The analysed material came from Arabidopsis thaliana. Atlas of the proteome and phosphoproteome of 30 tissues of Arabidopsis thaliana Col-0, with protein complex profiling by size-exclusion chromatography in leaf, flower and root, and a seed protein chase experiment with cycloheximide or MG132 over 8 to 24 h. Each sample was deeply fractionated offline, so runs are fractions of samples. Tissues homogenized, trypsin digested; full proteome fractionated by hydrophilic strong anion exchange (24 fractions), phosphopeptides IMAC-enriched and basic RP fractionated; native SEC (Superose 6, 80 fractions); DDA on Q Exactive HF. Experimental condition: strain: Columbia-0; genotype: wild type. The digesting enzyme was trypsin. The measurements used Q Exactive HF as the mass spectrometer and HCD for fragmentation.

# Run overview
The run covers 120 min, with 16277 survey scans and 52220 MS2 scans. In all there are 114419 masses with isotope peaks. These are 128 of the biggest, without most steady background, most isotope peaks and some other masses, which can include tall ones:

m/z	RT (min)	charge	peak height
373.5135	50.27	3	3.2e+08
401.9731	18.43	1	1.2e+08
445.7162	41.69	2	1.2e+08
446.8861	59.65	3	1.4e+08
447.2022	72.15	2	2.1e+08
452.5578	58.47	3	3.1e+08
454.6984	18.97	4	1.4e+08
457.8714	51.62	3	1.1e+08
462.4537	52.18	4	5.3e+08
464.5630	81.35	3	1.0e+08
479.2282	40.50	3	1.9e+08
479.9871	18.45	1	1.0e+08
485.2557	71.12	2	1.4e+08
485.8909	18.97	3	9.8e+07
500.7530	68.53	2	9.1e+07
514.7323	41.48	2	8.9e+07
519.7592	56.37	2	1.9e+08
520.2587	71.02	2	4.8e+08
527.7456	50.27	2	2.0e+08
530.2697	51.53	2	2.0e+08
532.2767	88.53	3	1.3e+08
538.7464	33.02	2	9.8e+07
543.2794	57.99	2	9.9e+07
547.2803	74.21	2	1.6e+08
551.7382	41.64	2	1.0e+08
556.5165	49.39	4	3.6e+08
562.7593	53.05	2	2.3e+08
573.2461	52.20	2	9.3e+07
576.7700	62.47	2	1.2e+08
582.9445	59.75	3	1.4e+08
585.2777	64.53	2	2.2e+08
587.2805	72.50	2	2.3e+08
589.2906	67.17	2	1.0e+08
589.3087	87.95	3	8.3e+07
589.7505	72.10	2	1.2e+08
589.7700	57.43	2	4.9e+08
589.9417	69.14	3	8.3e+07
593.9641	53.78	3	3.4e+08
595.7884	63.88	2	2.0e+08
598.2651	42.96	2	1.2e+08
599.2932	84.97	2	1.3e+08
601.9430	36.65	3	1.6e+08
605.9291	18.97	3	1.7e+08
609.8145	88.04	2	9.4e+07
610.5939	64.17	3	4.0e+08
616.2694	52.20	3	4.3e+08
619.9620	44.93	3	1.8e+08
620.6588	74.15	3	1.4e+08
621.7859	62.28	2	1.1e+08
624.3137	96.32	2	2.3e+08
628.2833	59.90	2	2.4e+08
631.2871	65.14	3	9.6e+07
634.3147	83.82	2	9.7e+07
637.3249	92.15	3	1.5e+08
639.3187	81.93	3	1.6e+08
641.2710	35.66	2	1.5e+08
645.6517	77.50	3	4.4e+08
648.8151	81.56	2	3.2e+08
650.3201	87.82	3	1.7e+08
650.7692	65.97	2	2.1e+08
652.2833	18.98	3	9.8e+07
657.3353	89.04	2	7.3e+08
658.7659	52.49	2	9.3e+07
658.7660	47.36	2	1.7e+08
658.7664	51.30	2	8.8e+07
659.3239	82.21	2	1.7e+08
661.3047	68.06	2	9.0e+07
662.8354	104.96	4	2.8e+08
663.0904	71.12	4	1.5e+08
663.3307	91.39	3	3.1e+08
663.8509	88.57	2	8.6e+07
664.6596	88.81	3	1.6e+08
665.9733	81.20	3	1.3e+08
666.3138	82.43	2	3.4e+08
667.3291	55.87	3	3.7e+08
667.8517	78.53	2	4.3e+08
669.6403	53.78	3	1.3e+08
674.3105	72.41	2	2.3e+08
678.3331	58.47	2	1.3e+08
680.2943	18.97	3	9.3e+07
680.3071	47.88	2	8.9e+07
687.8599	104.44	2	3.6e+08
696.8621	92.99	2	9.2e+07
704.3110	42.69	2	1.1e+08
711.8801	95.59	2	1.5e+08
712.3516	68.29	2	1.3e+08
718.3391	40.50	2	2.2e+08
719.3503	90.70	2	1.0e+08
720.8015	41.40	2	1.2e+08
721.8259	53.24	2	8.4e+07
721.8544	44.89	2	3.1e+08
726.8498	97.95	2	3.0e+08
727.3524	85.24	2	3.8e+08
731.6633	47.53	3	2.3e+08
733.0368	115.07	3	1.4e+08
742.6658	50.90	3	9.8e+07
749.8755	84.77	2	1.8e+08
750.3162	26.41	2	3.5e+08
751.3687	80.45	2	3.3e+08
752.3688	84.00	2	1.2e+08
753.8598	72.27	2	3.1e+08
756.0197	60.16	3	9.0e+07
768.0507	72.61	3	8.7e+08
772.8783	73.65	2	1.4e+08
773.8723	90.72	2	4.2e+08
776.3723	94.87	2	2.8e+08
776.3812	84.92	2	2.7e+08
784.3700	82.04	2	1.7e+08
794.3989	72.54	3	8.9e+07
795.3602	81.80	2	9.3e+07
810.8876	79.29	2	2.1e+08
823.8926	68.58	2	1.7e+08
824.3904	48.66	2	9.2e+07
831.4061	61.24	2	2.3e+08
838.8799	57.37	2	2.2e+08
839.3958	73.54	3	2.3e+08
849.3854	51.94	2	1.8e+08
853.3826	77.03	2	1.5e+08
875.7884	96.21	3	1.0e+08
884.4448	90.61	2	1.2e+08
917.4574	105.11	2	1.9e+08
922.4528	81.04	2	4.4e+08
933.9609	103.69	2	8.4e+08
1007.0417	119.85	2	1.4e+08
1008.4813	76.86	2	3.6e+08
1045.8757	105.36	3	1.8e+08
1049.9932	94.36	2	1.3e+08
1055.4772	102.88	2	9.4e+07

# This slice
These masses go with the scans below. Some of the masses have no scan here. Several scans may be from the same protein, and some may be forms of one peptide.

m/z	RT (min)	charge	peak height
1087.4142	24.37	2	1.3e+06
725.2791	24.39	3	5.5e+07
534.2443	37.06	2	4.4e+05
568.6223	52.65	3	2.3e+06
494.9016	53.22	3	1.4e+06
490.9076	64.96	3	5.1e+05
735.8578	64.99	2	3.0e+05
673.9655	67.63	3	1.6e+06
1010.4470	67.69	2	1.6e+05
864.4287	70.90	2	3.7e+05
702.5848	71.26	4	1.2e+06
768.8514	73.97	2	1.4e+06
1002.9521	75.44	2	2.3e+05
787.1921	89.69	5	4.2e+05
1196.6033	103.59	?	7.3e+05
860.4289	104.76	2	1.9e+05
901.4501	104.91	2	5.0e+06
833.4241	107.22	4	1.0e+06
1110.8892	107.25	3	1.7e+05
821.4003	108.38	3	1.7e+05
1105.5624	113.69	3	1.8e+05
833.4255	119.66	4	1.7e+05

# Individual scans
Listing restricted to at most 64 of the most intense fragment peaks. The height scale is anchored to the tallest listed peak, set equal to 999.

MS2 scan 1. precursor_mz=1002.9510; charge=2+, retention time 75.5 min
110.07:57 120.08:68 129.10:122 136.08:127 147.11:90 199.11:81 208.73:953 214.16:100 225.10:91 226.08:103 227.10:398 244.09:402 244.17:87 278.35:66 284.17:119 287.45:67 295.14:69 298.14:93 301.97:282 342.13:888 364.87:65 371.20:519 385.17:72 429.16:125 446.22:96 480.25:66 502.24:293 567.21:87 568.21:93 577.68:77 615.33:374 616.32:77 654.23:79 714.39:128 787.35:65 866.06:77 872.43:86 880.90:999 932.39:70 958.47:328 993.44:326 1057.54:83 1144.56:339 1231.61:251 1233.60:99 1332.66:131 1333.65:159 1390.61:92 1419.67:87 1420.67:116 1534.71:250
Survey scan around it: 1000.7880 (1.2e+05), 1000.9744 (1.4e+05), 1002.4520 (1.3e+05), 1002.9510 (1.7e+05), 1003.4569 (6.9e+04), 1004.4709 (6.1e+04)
Marked peaks: {"y1 +K": 147.11, "y2 +H": 284.17, "y3 +S": 371.20, "y4 +M": 502.24, "y5 +L": 615.33, "y6 +V": 714.39, "y8 +ED": 958.47, "y9 +V": 1057.54, "y10 +S": 1144.56, "y11 +S": 1231.61, "y12 +T": 1332.66, "y13 +S": 1419.67, "y14 +D": 1534.71, "y16²⁺ +PE": 880.90, "b2 +EN": 244.09, "y1-H2O": 129.10, "b2-H2O": 226.08, "b5-H2O": 567.21, "b6-H2O": 654.23, "p-H2O²⁺": 993.44, "int PE-CO": 199.11, "int SH": 225.10, "int PE": 227.10, "int PED": 342.13, "int PEDS": 429.16, "H immonium": 110.07, "y13 13C": 1420.67}
Sequence: ENPEDSTSSVEDVLMSHK as its M+1 isotope
Conf.: very high, 99%
Close rivals: none close

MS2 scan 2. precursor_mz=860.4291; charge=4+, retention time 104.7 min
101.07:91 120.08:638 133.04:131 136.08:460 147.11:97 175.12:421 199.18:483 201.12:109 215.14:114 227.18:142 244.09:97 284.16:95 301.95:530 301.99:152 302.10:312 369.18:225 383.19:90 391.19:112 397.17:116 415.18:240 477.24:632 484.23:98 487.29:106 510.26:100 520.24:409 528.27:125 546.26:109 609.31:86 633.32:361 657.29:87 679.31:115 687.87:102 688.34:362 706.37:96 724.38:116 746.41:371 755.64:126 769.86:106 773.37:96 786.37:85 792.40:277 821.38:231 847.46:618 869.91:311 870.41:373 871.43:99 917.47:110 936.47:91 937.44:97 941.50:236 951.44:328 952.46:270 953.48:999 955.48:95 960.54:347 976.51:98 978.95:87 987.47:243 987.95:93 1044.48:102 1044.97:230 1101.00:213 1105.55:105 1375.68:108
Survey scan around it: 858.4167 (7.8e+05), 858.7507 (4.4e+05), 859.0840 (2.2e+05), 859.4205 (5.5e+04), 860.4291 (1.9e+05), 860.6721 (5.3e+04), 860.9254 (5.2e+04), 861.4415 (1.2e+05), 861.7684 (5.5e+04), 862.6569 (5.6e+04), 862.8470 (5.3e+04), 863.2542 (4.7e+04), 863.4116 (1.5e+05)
Marked peaks: no assignments
Sequence: unknown

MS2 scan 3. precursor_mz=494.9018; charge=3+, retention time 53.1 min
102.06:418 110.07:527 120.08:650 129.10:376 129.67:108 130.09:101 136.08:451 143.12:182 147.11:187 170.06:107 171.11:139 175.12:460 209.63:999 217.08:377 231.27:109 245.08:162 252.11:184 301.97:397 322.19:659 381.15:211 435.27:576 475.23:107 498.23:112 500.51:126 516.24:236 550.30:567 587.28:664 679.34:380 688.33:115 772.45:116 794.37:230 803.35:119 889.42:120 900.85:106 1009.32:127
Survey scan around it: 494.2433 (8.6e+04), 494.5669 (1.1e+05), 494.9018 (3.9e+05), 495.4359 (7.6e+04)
Marked peaks: {"y1 +R": 175.12, "y2 +F": 322.19, "y3 +I": 435.27, "y4 +D": 550.30, "y5 +E": 679.34, "y6 +D": 794.37, "b4": 516.24, "b5 +A": 587.28, "b6 +T": 688.33, "b7 +D": 803.35, "y3-NH3²⁺": 209.63, "b4-H2O": 498.23, "a1": 102.06, "int TD": 217.08, "int DE": 245.08, "F immonium": 120.08}
Sequence: ERTEATDEDIFR as its M+1 isotope
Conf.: very high, 99%
Close rivals: none close

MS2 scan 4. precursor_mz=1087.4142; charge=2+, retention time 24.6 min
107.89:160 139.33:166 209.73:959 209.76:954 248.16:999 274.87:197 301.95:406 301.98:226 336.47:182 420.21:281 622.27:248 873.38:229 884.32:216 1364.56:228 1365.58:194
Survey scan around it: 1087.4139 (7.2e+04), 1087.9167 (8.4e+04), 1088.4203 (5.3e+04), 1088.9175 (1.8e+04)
Marked peaks: {"y2 +TK": 248.16, "y4 +GD": 420.21, "y6 +SD": 622.27, "y8 +NH": 873.38, "y13": 1364.56, "y17²⁺": 884.32}
Sequence: AGYDGC(+57.02)DASSSTENHSDGDTK
Conf.: high, 90%
Close rivals: none close

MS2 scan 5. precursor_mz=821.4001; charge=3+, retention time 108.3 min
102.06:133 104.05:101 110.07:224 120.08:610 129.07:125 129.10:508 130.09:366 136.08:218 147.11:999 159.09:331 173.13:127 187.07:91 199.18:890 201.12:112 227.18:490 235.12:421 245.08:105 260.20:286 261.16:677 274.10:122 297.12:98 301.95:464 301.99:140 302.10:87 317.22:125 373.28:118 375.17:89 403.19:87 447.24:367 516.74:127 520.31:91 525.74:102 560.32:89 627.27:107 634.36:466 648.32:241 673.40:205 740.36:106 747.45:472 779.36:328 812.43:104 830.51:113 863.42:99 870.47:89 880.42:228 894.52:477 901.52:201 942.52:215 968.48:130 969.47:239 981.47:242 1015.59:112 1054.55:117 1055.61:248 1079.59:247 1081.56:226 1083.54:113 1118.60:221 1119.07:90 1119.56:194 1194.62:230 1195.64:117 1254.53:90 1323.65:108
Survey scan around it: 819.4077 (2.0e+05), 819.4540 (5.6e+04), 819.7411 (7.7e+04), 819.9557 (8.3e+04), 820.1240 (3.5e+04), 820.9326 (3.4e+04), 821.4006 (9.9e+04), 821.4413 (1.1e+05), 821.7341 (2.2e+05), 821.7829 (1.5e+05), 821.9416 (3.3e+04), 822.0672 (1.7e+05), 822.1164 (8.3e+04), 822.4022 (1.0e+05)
Marked peaks: {"y1 +K": 147.11, "y2 +I": 260.20, "y3 +L": 373.28, "y4 +M(+15.99)": 520.31, "y5 +N": 634.36, "y6 +L": 747.45, "y7 +F": 894.52, "y9 +GQ": 1079.59, "y11 +DE": 1323.65, "b2 +HP": 235.12, "b5 +WNI": 648.32, "b6 +M": 779.36, "b7 +T": 880.42, "b8 +T": 981.47, "b11 +SAD": 1254.53, "y1-H2O": 129.10, "y1-NH3": 130.09, "y7-CH4SO": 830.51, "y9-CH4SO": 1015.59, "b3-H2O": 403.19, "b9-H2O²⁺": 525.74, "int AD": 187.07, "int LI-CO": 199.18, "int LI": 227.18, "int DE": 245.08, "int SAD": 274.10, "int DEG": 302.10, "E immonium": 102.06, "M immonium": 104.05, "H immonium": 110.07, "F immonium": 120.08, "W immonium": 159.09}
Sequence: HPWNIMTTSADEGQFLNM(+15.99)LIK
Conf.: very high, 99%
Close rivals: none close

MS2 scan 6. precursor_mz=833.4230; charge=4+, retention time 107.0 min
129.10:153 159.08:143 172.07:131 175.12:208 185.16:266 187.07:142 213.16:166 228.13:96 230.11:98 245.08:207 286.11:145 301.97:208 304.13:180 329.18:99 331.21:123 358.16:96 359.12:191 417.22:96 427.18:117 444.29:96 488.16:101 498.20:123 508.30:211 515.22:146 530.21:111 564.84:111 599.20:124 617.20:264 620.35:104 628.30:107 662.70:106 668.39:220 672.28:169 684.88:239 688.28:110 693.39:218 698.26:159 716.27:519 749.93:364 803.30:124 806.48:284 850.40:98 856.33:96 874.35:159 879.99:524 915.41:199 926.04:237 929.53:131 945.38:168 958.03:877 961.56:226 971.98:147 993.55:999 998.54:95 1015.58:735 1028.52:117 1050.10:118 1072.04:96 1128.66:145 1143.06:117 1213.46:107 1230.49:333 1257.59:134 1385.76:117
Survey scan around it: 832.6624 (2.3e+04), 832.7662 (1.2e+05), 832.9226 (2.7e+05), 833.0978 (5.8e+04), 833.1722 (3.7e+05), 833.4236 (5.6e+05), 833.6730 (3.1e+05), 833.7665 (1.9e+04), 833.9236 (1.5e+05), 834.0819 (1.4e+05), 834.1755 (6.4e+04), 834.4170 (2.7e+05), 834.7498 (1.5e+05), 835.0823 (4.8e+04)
Marked peaks: {"y1 +R": 175.12, "y3 +GV": 331.21, "y4 +L": 444.29, "y6 +SH": 668.39, "y9 +PHL": 1015.58, "y9²⁺": 508.30, "y10 +L": 1128.66, "y10²⁺": 564.84, "y12 +QE": 1385.76, "y12²⁺": 693.39, "y13²⁺ +L": 749.93, "y14²⁺ +L": 806.48, "y15²⁺ +M(+15.99)": 879.99, "y16²⁺ +V": 929.53, "y17²⁺ +G": 958.03, "y18²⁺ +A": 993.55, "y18³⁺": 662.70, "y19²⁺ +I": 1050.10, "b2 +AD": 187.07, "b4 +GD": 359.12, "b5 +E": 488.16, "b6 +E": 617.20, "b7 +V": 716.27, "b8 +S": 803.30, "b9 +A": 874.35, "b10 +A": 945.38, "b13 +NGN": 1230.49, "y9-NH3": 998.54, "y11-H2O²⁺": 620.35, "y12-NH3²⁺": 684.88, "y17-CH4SO²⁺": 926.04, "b6-H2O": 599.20, "b7-H2O": 698.26, "b9-H2O": 856.33, "b13-NH3": 1213.46, "a2": 159.08, "a7": 688.28, "int NG": 172.07, "int NI": 228.13, "int SAA": 230.11, "int DE": 245.08, "int NGN": 286.11, "int GVM(+15.99)": 304.13, "int VSAA": 329.18, "int EEV": 358.16, "int GVM(+15.99)L": 417.22}
Sequence: ADGDEEVSAANGNIAGVM(+15.99)LLQELPHLSHLGVR as its M+2 isotope
Conf.: very high, 98%
Close rivals: none close

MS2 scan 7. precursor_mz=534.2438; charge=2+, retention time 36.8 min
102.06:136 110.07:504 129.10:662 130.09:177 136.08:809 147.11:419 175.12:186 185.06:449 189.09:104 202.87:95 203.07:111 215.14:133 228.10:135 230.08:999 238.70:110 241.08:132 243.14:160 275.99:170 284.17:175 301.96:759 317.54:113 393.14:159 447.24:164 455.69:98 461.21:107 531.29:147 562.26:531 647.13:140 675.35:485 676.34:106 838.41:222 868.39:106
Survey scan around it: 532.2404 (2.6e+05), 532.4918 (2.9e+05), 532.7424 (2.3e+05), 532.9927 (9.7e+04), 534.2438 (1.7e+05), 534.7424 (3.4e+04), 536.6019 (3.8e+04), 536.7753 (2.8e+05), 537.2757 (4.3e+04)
Marked peaks: {"y1 +K": 147.11, "y2 +H": 284.17, "y3 +Y": 447.24, "y4 +N(+0.98)": 562.26, "y5 +I": 675.35, "y6 +Y": 838.41, "b2 +DN": 230.08, "b3 +Y": 393.14, "y1-H2O": 129.10, "y1-NH3": 130.09, "H immonium": 110.07, "Y immonium": 136.08}
Sequence: DNYIN(+0.98)YHK
Conf.: very high, 99%
Close rivals: none close

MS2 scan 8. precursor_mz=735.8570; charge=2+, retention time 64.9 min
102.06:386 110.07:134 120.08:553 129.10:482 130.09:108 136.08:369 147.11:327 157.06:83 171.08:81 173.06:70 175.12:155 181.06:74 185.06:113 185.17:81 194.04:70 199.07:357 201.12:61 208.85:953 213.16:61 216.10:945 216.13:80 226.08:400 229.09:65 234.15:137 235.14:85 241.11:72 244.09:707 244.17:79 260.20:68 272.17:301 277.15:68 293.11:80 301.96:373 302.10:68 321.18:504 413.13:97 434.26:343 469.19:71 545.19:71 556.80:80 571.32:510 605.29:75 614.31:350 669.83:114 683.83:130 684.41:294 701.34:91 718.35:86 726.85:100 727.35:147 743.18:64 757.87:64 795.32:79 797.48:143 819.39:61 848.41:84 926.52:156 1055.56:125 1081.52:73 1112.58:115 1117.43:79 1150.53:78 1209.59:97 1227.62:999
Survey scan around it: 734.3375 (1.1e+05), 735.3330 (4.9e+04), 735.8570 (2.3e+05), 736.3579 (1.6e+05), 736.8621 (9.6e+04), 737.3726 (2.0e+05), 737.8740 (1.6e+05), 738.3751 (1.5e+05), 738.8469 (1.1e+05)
Marked peaks: {"y1 +K": 147.11, "y2 +S": 234.15, "y3 +S": 321.18, "y4 +L": 434.26, "y5 +H": 571.32, "y6 +L": 684.41, "y7 +L": 797.48, "y8 +E": 926.52, "y9 +E": 1055.56, "y10 +G": 1112.58, "y10²⁺": 556.80, "y11 +N(+0.98)": 1227.62, "y11²⁺": 614.31, "b2 +NE": 244.09, "b5 +N(+0.98)GE": 545.19, "b10": 1150.53, "y1-H2O": 129.10, "y1-NH3": 130.09, "y2-H2O": 216.13, "y11-H2O": 1209.59, "y12-H2O²⁺": 669.83, "b2-H2O": 226.08, "a2": 216.10, "p-H2O²⁺": 726.85, "p-NH3²⁺": 727.35, "int N(+0.98)G": 173.06, "int LS": 201.12, "E immonium": 102.06, "H immonium": 110.07}
Sequence: NEN(+0.98)GEELLHLSSK
Conf.: very high, 99%
Close rivals: none close

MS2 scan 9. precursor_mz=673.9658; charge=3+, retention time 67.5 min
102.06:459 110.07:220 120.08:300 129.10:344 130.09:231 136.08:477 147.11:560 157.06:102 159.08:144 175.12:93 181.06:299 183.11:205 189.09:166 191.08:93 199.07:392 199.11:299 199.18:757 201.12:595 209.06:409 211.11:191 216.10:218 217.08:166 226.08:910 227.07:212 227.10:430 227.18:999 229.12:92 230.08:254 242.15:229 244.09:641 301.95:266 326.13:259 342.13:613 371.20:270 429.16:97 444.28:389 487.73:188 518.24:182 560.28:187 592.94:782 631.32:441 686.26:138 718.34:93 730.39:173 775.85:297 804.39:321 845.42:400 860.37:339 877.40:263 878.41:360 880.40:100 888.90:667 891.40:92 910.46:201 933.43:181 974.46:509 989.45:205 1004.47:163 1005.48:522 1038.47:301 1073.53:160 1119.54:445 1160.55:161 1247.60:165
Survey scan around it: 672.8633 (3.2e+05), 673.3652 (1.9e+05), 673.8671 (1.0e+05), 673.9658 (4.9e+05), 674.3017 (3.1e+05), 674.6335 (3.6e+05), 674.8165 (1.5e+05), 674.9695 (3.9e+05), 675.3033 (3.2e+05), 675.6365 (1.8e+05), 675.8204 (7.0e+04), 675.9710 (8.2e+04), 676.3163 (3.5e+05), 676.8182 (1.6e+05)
Marked peaks: {"y1 +K": 147.11, "y3 +SH": 371.20, "y4 +M(+15.99)": 518.24, "y5 +L": 631.32, "y6 +V": 730.39, "y7 +D": 845.42, "y8 +E": 974.46, "y8²⁺": 487.73, "y9 +V": 1073.53, "y10 +S": 1160.55, "y11 +S": 1247.60, "y13²⁺ +ST": 718.34, "y14²⁺ +D": 775.85, "y16²⁺ +PE": 888.90, "y16³⁺": 592.94, "b2 +EN": 244.09, "y1-H2O": 129.10, "y1-NH3": 130.09, "y8-CH4SO": 910.46, "y16-NH3²⁺": 880.40, "b2-H2O": 226.08, "b2-NH3": 227.07, "a1": 102.06, "a2": 216.10, "int PED": 342.13, "int PEDS": 429.16, "H immonium": 110.07}
Sequence: ENPEDSTSSVEDVLM(+15.99)SHK
Conf.: very high, 99%
Close rivals: none close

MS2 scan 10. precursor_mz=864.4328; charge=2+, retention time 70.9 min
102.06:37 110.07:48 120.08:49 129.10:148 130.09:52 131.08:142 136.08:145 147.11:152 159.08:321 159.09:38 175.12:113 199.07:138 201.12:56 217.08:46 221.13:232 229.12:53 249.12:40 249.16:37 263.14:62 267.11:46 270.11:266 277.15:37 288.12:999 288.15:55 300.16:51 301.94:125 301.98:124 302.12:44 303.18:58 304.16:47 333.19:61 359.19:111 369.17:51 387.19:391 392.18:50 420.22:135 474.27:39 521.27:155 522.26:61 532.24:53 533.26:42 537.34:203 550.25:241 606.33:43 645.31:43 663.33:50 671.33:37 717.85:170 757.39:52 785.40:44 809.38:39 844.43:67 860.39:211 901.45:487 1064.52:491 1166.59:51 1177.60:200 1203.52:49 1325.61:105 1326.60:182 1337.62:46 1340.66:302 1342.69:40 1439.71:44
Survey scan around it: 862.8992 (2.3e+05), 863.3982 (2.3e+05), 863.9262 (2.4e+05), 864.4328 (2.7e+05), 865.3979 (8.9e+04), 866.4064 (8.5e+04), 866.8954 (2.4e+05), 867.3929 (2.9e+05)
Marked peaks: {"y1 +K": 147.11, "y2 +W": 333.19, "y3 +S": 420.22, "y4 +T": 521.27, "y6 +HV": 757.39, "y7 +S": 844.43, "y8 +G": 901.45, "y9 +Y": 1064.52, "y10 +L": 1177.60, "y11 +Y": 1340.66, "b2 +SA": 159.08, "b3 +E": 288.12, "b4 +V": 387.19, "b5 +Y": 550.25, "b6 +L": 663.33, "y1-H2O": 129.10, "y1-NH3": 130.09, "b3-H2O": 270.11, "b4-H2O": 369.17, "b5-H2O": 532.24, "a2": 131.08, "a4": 359.19, "int VT": 201.12, "int EV": 229.12, "int YL-CO": 249.16, "int VY": 263.14, "int YL": 277.15, "int VTS": 288.15, "int AEV": 300.16, "int EVY": 392.18, "E immonium": 102.06, "H immonium": 110.07, "Y immonium": 136.08, "W immonium": 159.09}
Sequence: SAEVYLYGSHVTSWK as its M+1 isotope
Conf.: very high, 99%
Close rivals: none close

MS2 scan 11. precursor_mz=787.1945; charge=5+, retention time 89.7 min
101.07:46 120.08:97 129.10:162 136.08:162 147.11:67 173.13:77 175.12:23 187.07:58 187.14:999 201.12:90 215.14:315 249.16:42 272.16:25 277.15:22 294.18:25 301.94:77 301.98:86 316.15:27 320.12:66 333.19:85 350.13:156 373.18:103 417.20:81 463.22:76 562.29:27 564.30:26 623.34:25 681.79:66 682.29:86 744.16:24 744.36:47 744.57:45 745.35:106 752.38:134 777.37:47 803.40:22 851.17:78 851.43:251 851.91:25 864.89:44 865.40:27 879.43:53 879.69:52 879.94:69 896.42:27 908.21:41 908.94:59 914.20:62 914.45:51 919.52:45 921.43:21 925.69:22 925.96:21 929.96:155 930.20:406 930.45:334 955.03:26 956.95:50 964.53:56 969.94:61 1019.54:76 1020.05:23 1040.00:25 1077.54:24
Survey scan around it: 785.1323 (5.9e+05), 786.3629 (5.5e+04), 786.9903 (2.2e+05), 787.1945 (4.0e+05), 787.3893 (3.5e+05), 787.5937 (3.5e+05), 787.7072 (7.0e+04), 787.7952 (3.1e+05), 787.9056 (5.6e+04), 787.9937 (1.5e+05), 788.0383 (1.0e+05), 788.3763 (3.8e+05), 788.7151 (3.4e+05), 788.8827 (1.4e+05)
Marked peaks: {"y1 +K": 147.11, "y2 +W": 333.19, "y6": 745.35, "y6²⁺": 373.18, "y16²⁺": 919.52, "y17²⁺ +A": 955.03, "y18²⁺ +E": 1019.54, "y32⁵⁺": 744.16, "b2 +TI": 215.14, "b4 +SD": 417.20, "y1-H2O": 129.10, "a2": 187.14, "int ISD": 316.15, "Y immonium": 136.08, "y32⁵⁺ 13C": 744.36, "y32⁵⁺ 13C2": 744.57}
Sequence: TISDLGDEDYKHM(+15.99)LC(+57.02)VEAAAIERPITLKPGEEWK as its M+1 isotope
Conf.: low, 60%
Close rivals: none close

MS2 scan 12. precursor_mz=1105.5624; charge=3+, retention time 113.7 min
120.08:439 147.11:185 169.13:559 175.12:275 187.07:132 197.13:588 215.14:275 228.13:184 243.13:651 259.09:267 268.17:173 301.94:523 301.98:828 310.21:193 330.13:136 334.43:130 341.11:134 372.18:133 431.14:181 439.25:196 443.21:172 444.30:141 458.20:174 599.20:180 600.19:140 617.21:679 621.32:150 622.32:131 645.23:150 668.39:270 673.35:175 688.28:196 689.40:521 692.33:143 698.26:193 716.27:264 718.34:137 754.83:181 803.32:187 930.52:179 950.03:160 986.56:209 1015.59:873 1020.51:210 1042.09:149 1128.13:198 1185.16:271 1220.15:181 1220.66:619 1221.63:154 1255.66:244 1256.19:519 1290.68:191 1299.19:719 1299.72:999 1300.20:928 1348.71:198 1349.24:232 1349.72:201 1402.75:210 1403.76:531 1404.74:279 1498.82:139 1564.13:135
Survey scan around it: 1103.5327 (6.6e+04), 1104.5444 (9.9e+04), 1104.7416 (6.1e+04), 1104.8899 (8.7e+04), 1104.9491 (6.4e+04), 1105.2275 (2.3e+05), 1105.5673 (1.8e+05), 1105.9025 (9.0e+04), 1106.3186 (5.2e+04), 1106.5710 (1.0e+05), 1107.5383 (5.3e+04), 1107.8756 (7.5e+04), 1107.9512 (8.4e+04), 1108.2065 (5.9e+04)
Marked peaks: {"y1 +R": 175.12, "y4 +LGV": 444.30, "y6 +SH": 668.39, "y9 +PHL": 1015.59, "y13": 1498.82, "y17²⁺": 950.03, "y19²⁺ +IA": 1042.09, "y21²⁺ +GN(+0.98)": 1128.13, "y22²⁺ +N": 1185.16, "y23²⁺ +A": 1220.66, "y24²⁺ +A": 1256.19, "y25²⁺ +S": 1299.72, "y26²⁺ +V": 1349.24, "b2 +AD": 187.07, "b6": 617.21, "b7 +V": 716.27, "b8 +S": 803.32, "y25-H2O²⁺": 1290.68, "y27-H2O²⁺": 1404.74, "b4-H2O": 341.11, "b6-H2O": 599.20, "b7-H2O": 698.26, "a7": 688.28, "int AGV": 228.13, "int GDEE": 431.14}
Sequence: ADGDEEVSAANGN(+0.98)IAGVMLLQELPHLSHLGVR as its M+1 isotope
Conf.: moderate, 75%
Close rivals: ADGDEEVSAAN(+0.98)GNIAGVMLLQELPHLSHLGVR as its M+1 isotope (very low, 10%)

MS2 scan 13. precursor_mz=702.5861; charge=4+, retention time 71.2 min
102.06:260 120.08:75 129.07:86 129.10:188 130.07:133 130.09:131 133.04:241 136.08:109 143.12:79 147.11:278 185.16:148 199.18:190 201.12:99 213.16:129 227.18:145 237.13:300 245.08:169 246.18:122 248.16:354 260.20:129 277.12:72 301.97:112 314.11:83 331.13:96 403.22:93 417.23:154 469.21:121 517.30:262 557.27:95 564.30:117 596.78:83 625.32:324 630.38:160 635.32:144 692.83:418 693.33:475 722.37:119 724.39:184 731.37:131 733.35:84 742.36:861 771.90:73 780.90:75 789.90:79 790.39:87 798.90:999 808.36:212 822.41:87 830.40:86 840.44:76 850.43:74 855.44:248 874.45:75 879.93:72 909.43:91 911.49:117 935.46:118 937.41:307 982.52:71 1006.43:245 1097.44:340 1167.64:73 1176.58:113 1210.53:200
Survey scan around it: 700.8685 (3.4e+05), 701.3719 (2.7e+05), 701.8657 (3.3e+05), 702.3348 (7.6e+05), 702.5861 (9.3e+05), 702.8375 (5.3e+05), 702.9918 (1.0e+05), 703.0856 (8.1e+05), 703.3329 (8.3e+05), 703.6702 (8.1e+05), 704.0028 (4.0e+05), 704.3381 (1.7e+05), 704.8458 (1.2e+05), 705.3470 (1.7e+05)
Marked peaks: {"y1 +K": 147.11, "y2 +T": 248.16, "y5 +GHD": 557.27, "y8 +RVV": 911.49, "y11²⁺ +END": 635.32, "y12²⁺ +D": 692.83, "y13²⁺ +V": 742.36, "y14²⁺ +L": 798.90, "y15²⁺ +I": 855.44, "y16²⁺ +C(+57.02)": 935.46, "b3 +RLM(+15.99)": 417.23, "b4 +F": 564.30, "b5 +E": 693.33, "b6 +D": 808.36, "b7 +E": 937.41, "b7²⁺": 469.21, "b8 +C(+57.02)": 1097.44, "b9 +I": 1210.53, "y1-H2O": 129.10, "y1-NH3": 130.09, "y13-H2O²⁺": 733.35, "y14-H2O²⁺": 789.90, "y14-NH3²⁺": 790.39, "int LV-CO": 185.16, "int IL-CO": 199.18, "int LV": 213.16, "int IL": 227.18, "int ED": 245.08, "int FE": 277.12, "E immonium": 102.06, "F immonium": 120.08, "C(cam) immonium": 133.04}
Sequence: RLM(+15.99)FEDEC(+57.02)ILVDENDRVVGHDTK as its M+1 isotope
Conf.: very high, 99%
Close rivals: none close

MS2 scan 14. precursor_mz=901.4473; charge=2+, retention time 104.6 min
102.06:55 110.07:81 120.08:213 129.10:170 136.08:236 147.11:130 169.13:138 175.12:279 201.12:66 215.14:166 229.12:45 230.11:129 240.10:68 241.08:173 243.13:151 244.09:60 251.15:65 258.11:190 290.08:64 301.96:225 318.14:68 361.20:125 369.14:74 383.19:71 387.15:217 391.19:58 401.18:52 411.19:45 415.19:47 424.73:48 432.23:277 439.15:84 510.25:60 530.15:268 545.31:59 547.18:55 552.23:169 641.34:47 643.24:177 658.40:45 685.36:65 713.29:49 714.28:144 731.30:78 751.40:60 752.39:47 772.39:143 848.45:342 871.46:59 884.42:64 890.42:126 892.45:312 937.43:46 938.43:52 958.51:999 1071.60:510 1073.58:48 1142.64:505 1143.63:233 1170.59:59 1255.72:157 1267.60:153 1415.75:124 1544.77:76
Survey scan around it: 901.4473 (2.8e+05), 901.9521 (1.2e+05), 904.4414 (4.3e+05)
Marked peaks: {"y1 +R": 175.12, "y2 +W": 361.20, "y3 +A": 432.23, "y4 +L": 545.31, "y5 +L": 658.40, "y8 +GNE": 958.51, "y9 +I": 1071.60, "y10 +A": 1142.64, "y11 +L": 1255.72, "y12 +C(+57.02)": 1415.75, "y13 +E": 1544.77, "b2 +QE": 258.11, "b3 +E": 387.15, "b4 +C(+57.02)": 547.18, "b6 +LA": 731.30, "b2-H2O": 240.10, "b2-NH3": 241.08, "b3-H2O": 369.14, "b4-NH3": 530.15, "b5-NH3": 643.24, "b6-H2O": 713.29, "b6-NH3": 714.28, "a2": 230.11, "p-H2O²⁺": 892.45, "int EL-CO": 215.14, "int EL": 243.13, "int NE": 244.09, "int EC(+57.02)": 290.08, "E immonium": 102.06}
Sequence: QEEC(+57.02)LAIGNELLAWR
Conf.: very high, 99%
Close rivals: none close

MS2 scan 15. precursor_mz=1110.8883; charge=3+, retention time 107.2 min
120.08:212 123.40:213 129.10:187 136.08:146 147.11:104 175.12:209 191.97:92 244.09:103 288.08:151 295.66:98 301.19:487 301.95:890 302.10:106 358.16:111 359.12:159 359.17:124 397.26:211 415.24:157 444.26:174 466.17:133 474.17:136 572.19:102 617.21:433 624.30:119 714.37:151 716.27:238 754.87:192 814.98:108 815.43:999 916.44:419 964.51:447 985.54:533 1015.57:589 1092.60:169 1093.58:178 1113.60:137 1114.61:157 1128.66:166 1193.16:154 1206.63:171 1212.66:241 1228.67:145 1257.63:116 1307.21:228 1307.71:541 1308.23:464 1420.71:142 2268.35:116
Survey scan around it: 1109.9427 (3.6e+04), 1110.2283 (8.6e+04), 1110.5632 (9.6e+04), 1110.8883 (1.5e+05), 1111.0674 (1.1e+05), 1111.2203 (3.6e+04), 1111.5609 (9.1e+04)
Marked peaks: {"y1 +R": 175.12, "y9": 1015.57, "y10 +L": 1128.66, "y22²⁺": 1193.16, "y23²⁺ +A": 1228.67, "y25²⁺ +SA": 1307.71, "b3 +ADG": 244.09, "b4 +D": 359.12, "b6 +EE": 617.21, "b7 +V": 716.27, "int DGD": 288.08}
Sequence: ADGDEEVSAAN(+0.98)GNIAGVM(+15.99)LLQELPHLSHLGVR as its M+1 isotope
Conf.: moderate, 65%
Close rivals: ADGDEEVSAANGN(+0.98)IAGVM(+15.99)LLQELPHLSHLGVR as its M+1 isotope (very low, 15%); ADGDEEVSAANGNIAGVM(+15.99)LLQ(+0.98)ELPHLSHLGVR as its M+1 isotope (very low, 5%)

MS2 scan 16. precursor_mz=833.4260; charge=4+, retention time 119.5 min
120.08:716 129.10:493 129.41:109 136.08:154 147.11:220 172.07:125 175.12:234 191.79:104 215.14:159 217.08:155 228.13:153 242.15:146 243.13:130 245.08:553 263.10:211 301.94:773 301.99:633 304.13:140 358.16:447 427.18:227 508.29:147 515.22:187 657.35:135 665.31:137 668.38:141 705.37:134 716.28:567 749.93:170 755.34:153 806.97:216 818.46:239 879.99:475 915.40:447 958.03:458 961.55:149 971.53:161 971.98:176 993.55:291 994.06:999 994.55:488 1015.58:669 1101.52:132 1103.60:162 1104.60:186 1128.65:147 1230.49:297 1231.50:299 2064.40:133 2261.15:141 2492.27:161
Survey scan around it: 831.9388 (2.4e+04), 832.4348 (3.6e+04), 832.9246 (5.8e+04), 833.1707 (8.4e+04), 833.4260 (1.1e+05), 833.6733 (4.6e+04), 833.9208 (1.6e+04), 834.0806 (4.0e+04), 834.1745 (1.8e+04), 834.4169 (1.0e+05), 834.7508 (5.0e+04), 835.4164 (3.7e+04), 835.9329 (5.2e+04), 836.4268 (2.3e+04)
Marked peaks: {"y1 +R": 175.12, "y6": 668.38, "y9 +PHL": 1015.58, "y9²⁺": 508.29, "y10 +L": 1128.65, "y13²⁺ +LQE": 749.93, "y15²⁺ +M(+15.99)L": 879.99, "y17²⁺ +GV": 958.03, "y18²⁺ +A": 993.55, "b7": 716.28, "b13": 1230.49, "y18-CH4SO²⁺": 961.55, "int IAG": 242.15, "int GVM(+15.99)": 304.13, "int EEV": 358.16, "y18²⁺ 13C": 994.06, "b13 13C": 1231.50}
Sequence: ADGDEEVSAANGNIAGVM(+15.99)LLQELPHLSHLGVR as its M+2 isotope
Conf.: moderate, 80%
Close rivals: ADGDEEVSAAN(+0.98)GNIAGVM(+15.99)LLQELPHLSHLGVR as its M+1 isotope (very low, 5%)
The 1 Da shift has two readings: isotope or deamidation.

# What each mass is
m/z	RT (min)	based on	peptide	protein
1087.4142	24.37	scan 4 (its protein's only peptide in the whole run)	AGYDGC(+57.02)DASSSTENHSDGDTK	At2g44790 (rests on one peptide)
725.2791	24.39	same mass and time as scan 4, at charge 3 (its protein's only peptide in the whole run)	AGYDGC(+57.02)DASSSTENHSDGDTK	At2g44790 (rests on one peptide)
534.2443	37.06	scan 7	DNYIN(+0.98)YHK	CCOAOMT1
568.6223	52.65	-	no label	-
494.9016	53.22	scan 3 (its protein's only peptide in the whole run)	ERTEATDEDIFR as its M+1 isotope	NUP133 (rests on one peptide)
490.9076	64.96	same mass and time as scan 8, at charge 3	NEN(+0.98)GEELLHLSSK	glucose-6-phosphate 1-epimerase (A0A178UC08)
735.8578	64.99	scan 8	NEN(+0.98)GEELLHLSSK	glucose-6-phosphate 1-epimerase (A0A178UC08)
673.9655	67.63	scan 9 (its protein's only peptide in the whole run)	ENPEDSTSSVEDVLM(+15.99)SHK	NUP133 (rests on one peptide)
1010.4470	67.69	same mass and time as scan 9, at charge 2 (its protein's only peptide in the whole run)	ENPEDSTSSVEDVLM(+15.99)SHK	NUP133 (rests on one peptide)
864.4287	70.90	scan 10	SAEVYLYGSHVTSWK as its M+1 isotope	glucose-6-phosphate 1-epimerase (A0A178UC08)
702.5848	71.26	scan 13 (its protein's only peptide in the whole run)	RLM(+15.99)FEDEC(+57.02)ILVDENDRVVGHDTK as its M+1 isotope	IPP1 (rests on one peptide)
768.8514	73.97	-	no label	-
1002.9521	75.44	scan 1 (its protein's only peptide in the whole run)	ENPEDSTSSVEDVLMSHK as its M+1 isotope	NUP133 (rests on one peptide)
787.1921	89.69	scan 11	TISDLGDEDYKHM(+15.99)LC(+57.02)VEAAAIERPITLKPGEEWK as its M+1 isotope (uncertain)	glucose-6-phosphate 1-epimerase (A0A178UC08), if the peptide is right
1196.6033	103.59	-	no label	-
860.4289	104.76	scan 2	no label	-
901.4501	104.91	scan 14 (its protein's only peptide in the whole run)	QEEC(+57.02)LAIGNELLAWR	GWD3 (rests on one peptide)
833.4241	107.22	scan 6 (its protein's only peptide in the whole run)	ADGDEEVSAANGNIAGVM(+15.99)LLQELPHLSHLGVR as its M+2 isotope	GWD3 (rests on one peptide)
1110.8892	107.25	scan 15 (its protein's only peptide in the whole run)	ADGDEEVSAAN(+0.98)GNIAGVM(+15.99)LLQELPHLSHLGVR as its M+1 isotope (uncertain)	GWD3 (rests on one peptide)
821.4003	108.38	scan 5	HPWNIMTTSADEGQFLNM(+15.99)LIK	CCOAOMT1
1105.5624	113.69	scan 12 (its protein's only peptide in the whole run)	ADGDEEVSAANGN(+0.98)IAGVMLLQELPHLSHLGVR as its M+1 isotope (uncertain)	GWD3 (rests on one peptide)
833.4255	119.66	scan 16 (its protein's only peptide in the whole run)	ADGDEEVSAANGNIAGVM(+15.99)LLQELPHLSHLGVR as its M+2 isotope (uncertain)	GWD3 (rests on one peptide)

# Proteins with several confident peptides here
- Scans 1, 3 and 9: 2 peptides of Nuclear pore complex protein NUP133 (NUP133, F4IGA5). These scans cover residues 928-939 and 1235-1252 of its 1285 residues.
- Scans 5 and 7: 2 peptides of Caffeoyl-CoA O-methyltransferase 1 (CCOAOMT1, O49499). These scans cover residues 68-88 and 179-186 of its 259 residues.
- Scans 6, 12, 14, 15 and 16: 2 peptides of Phosphoglucan, water dikinase, chloroplastic (GWD3, Q6ZY51). These scans cover residues 583-597 and 732-763 of its 1196 residues.
- Scans 8 and 10: 2 peptides of glucose-6-phosphate 1-epimerase (At5g57330, A0A178UC08). These scans cover residues 29-56 of its 312 residues. Scan 11 may belong here too.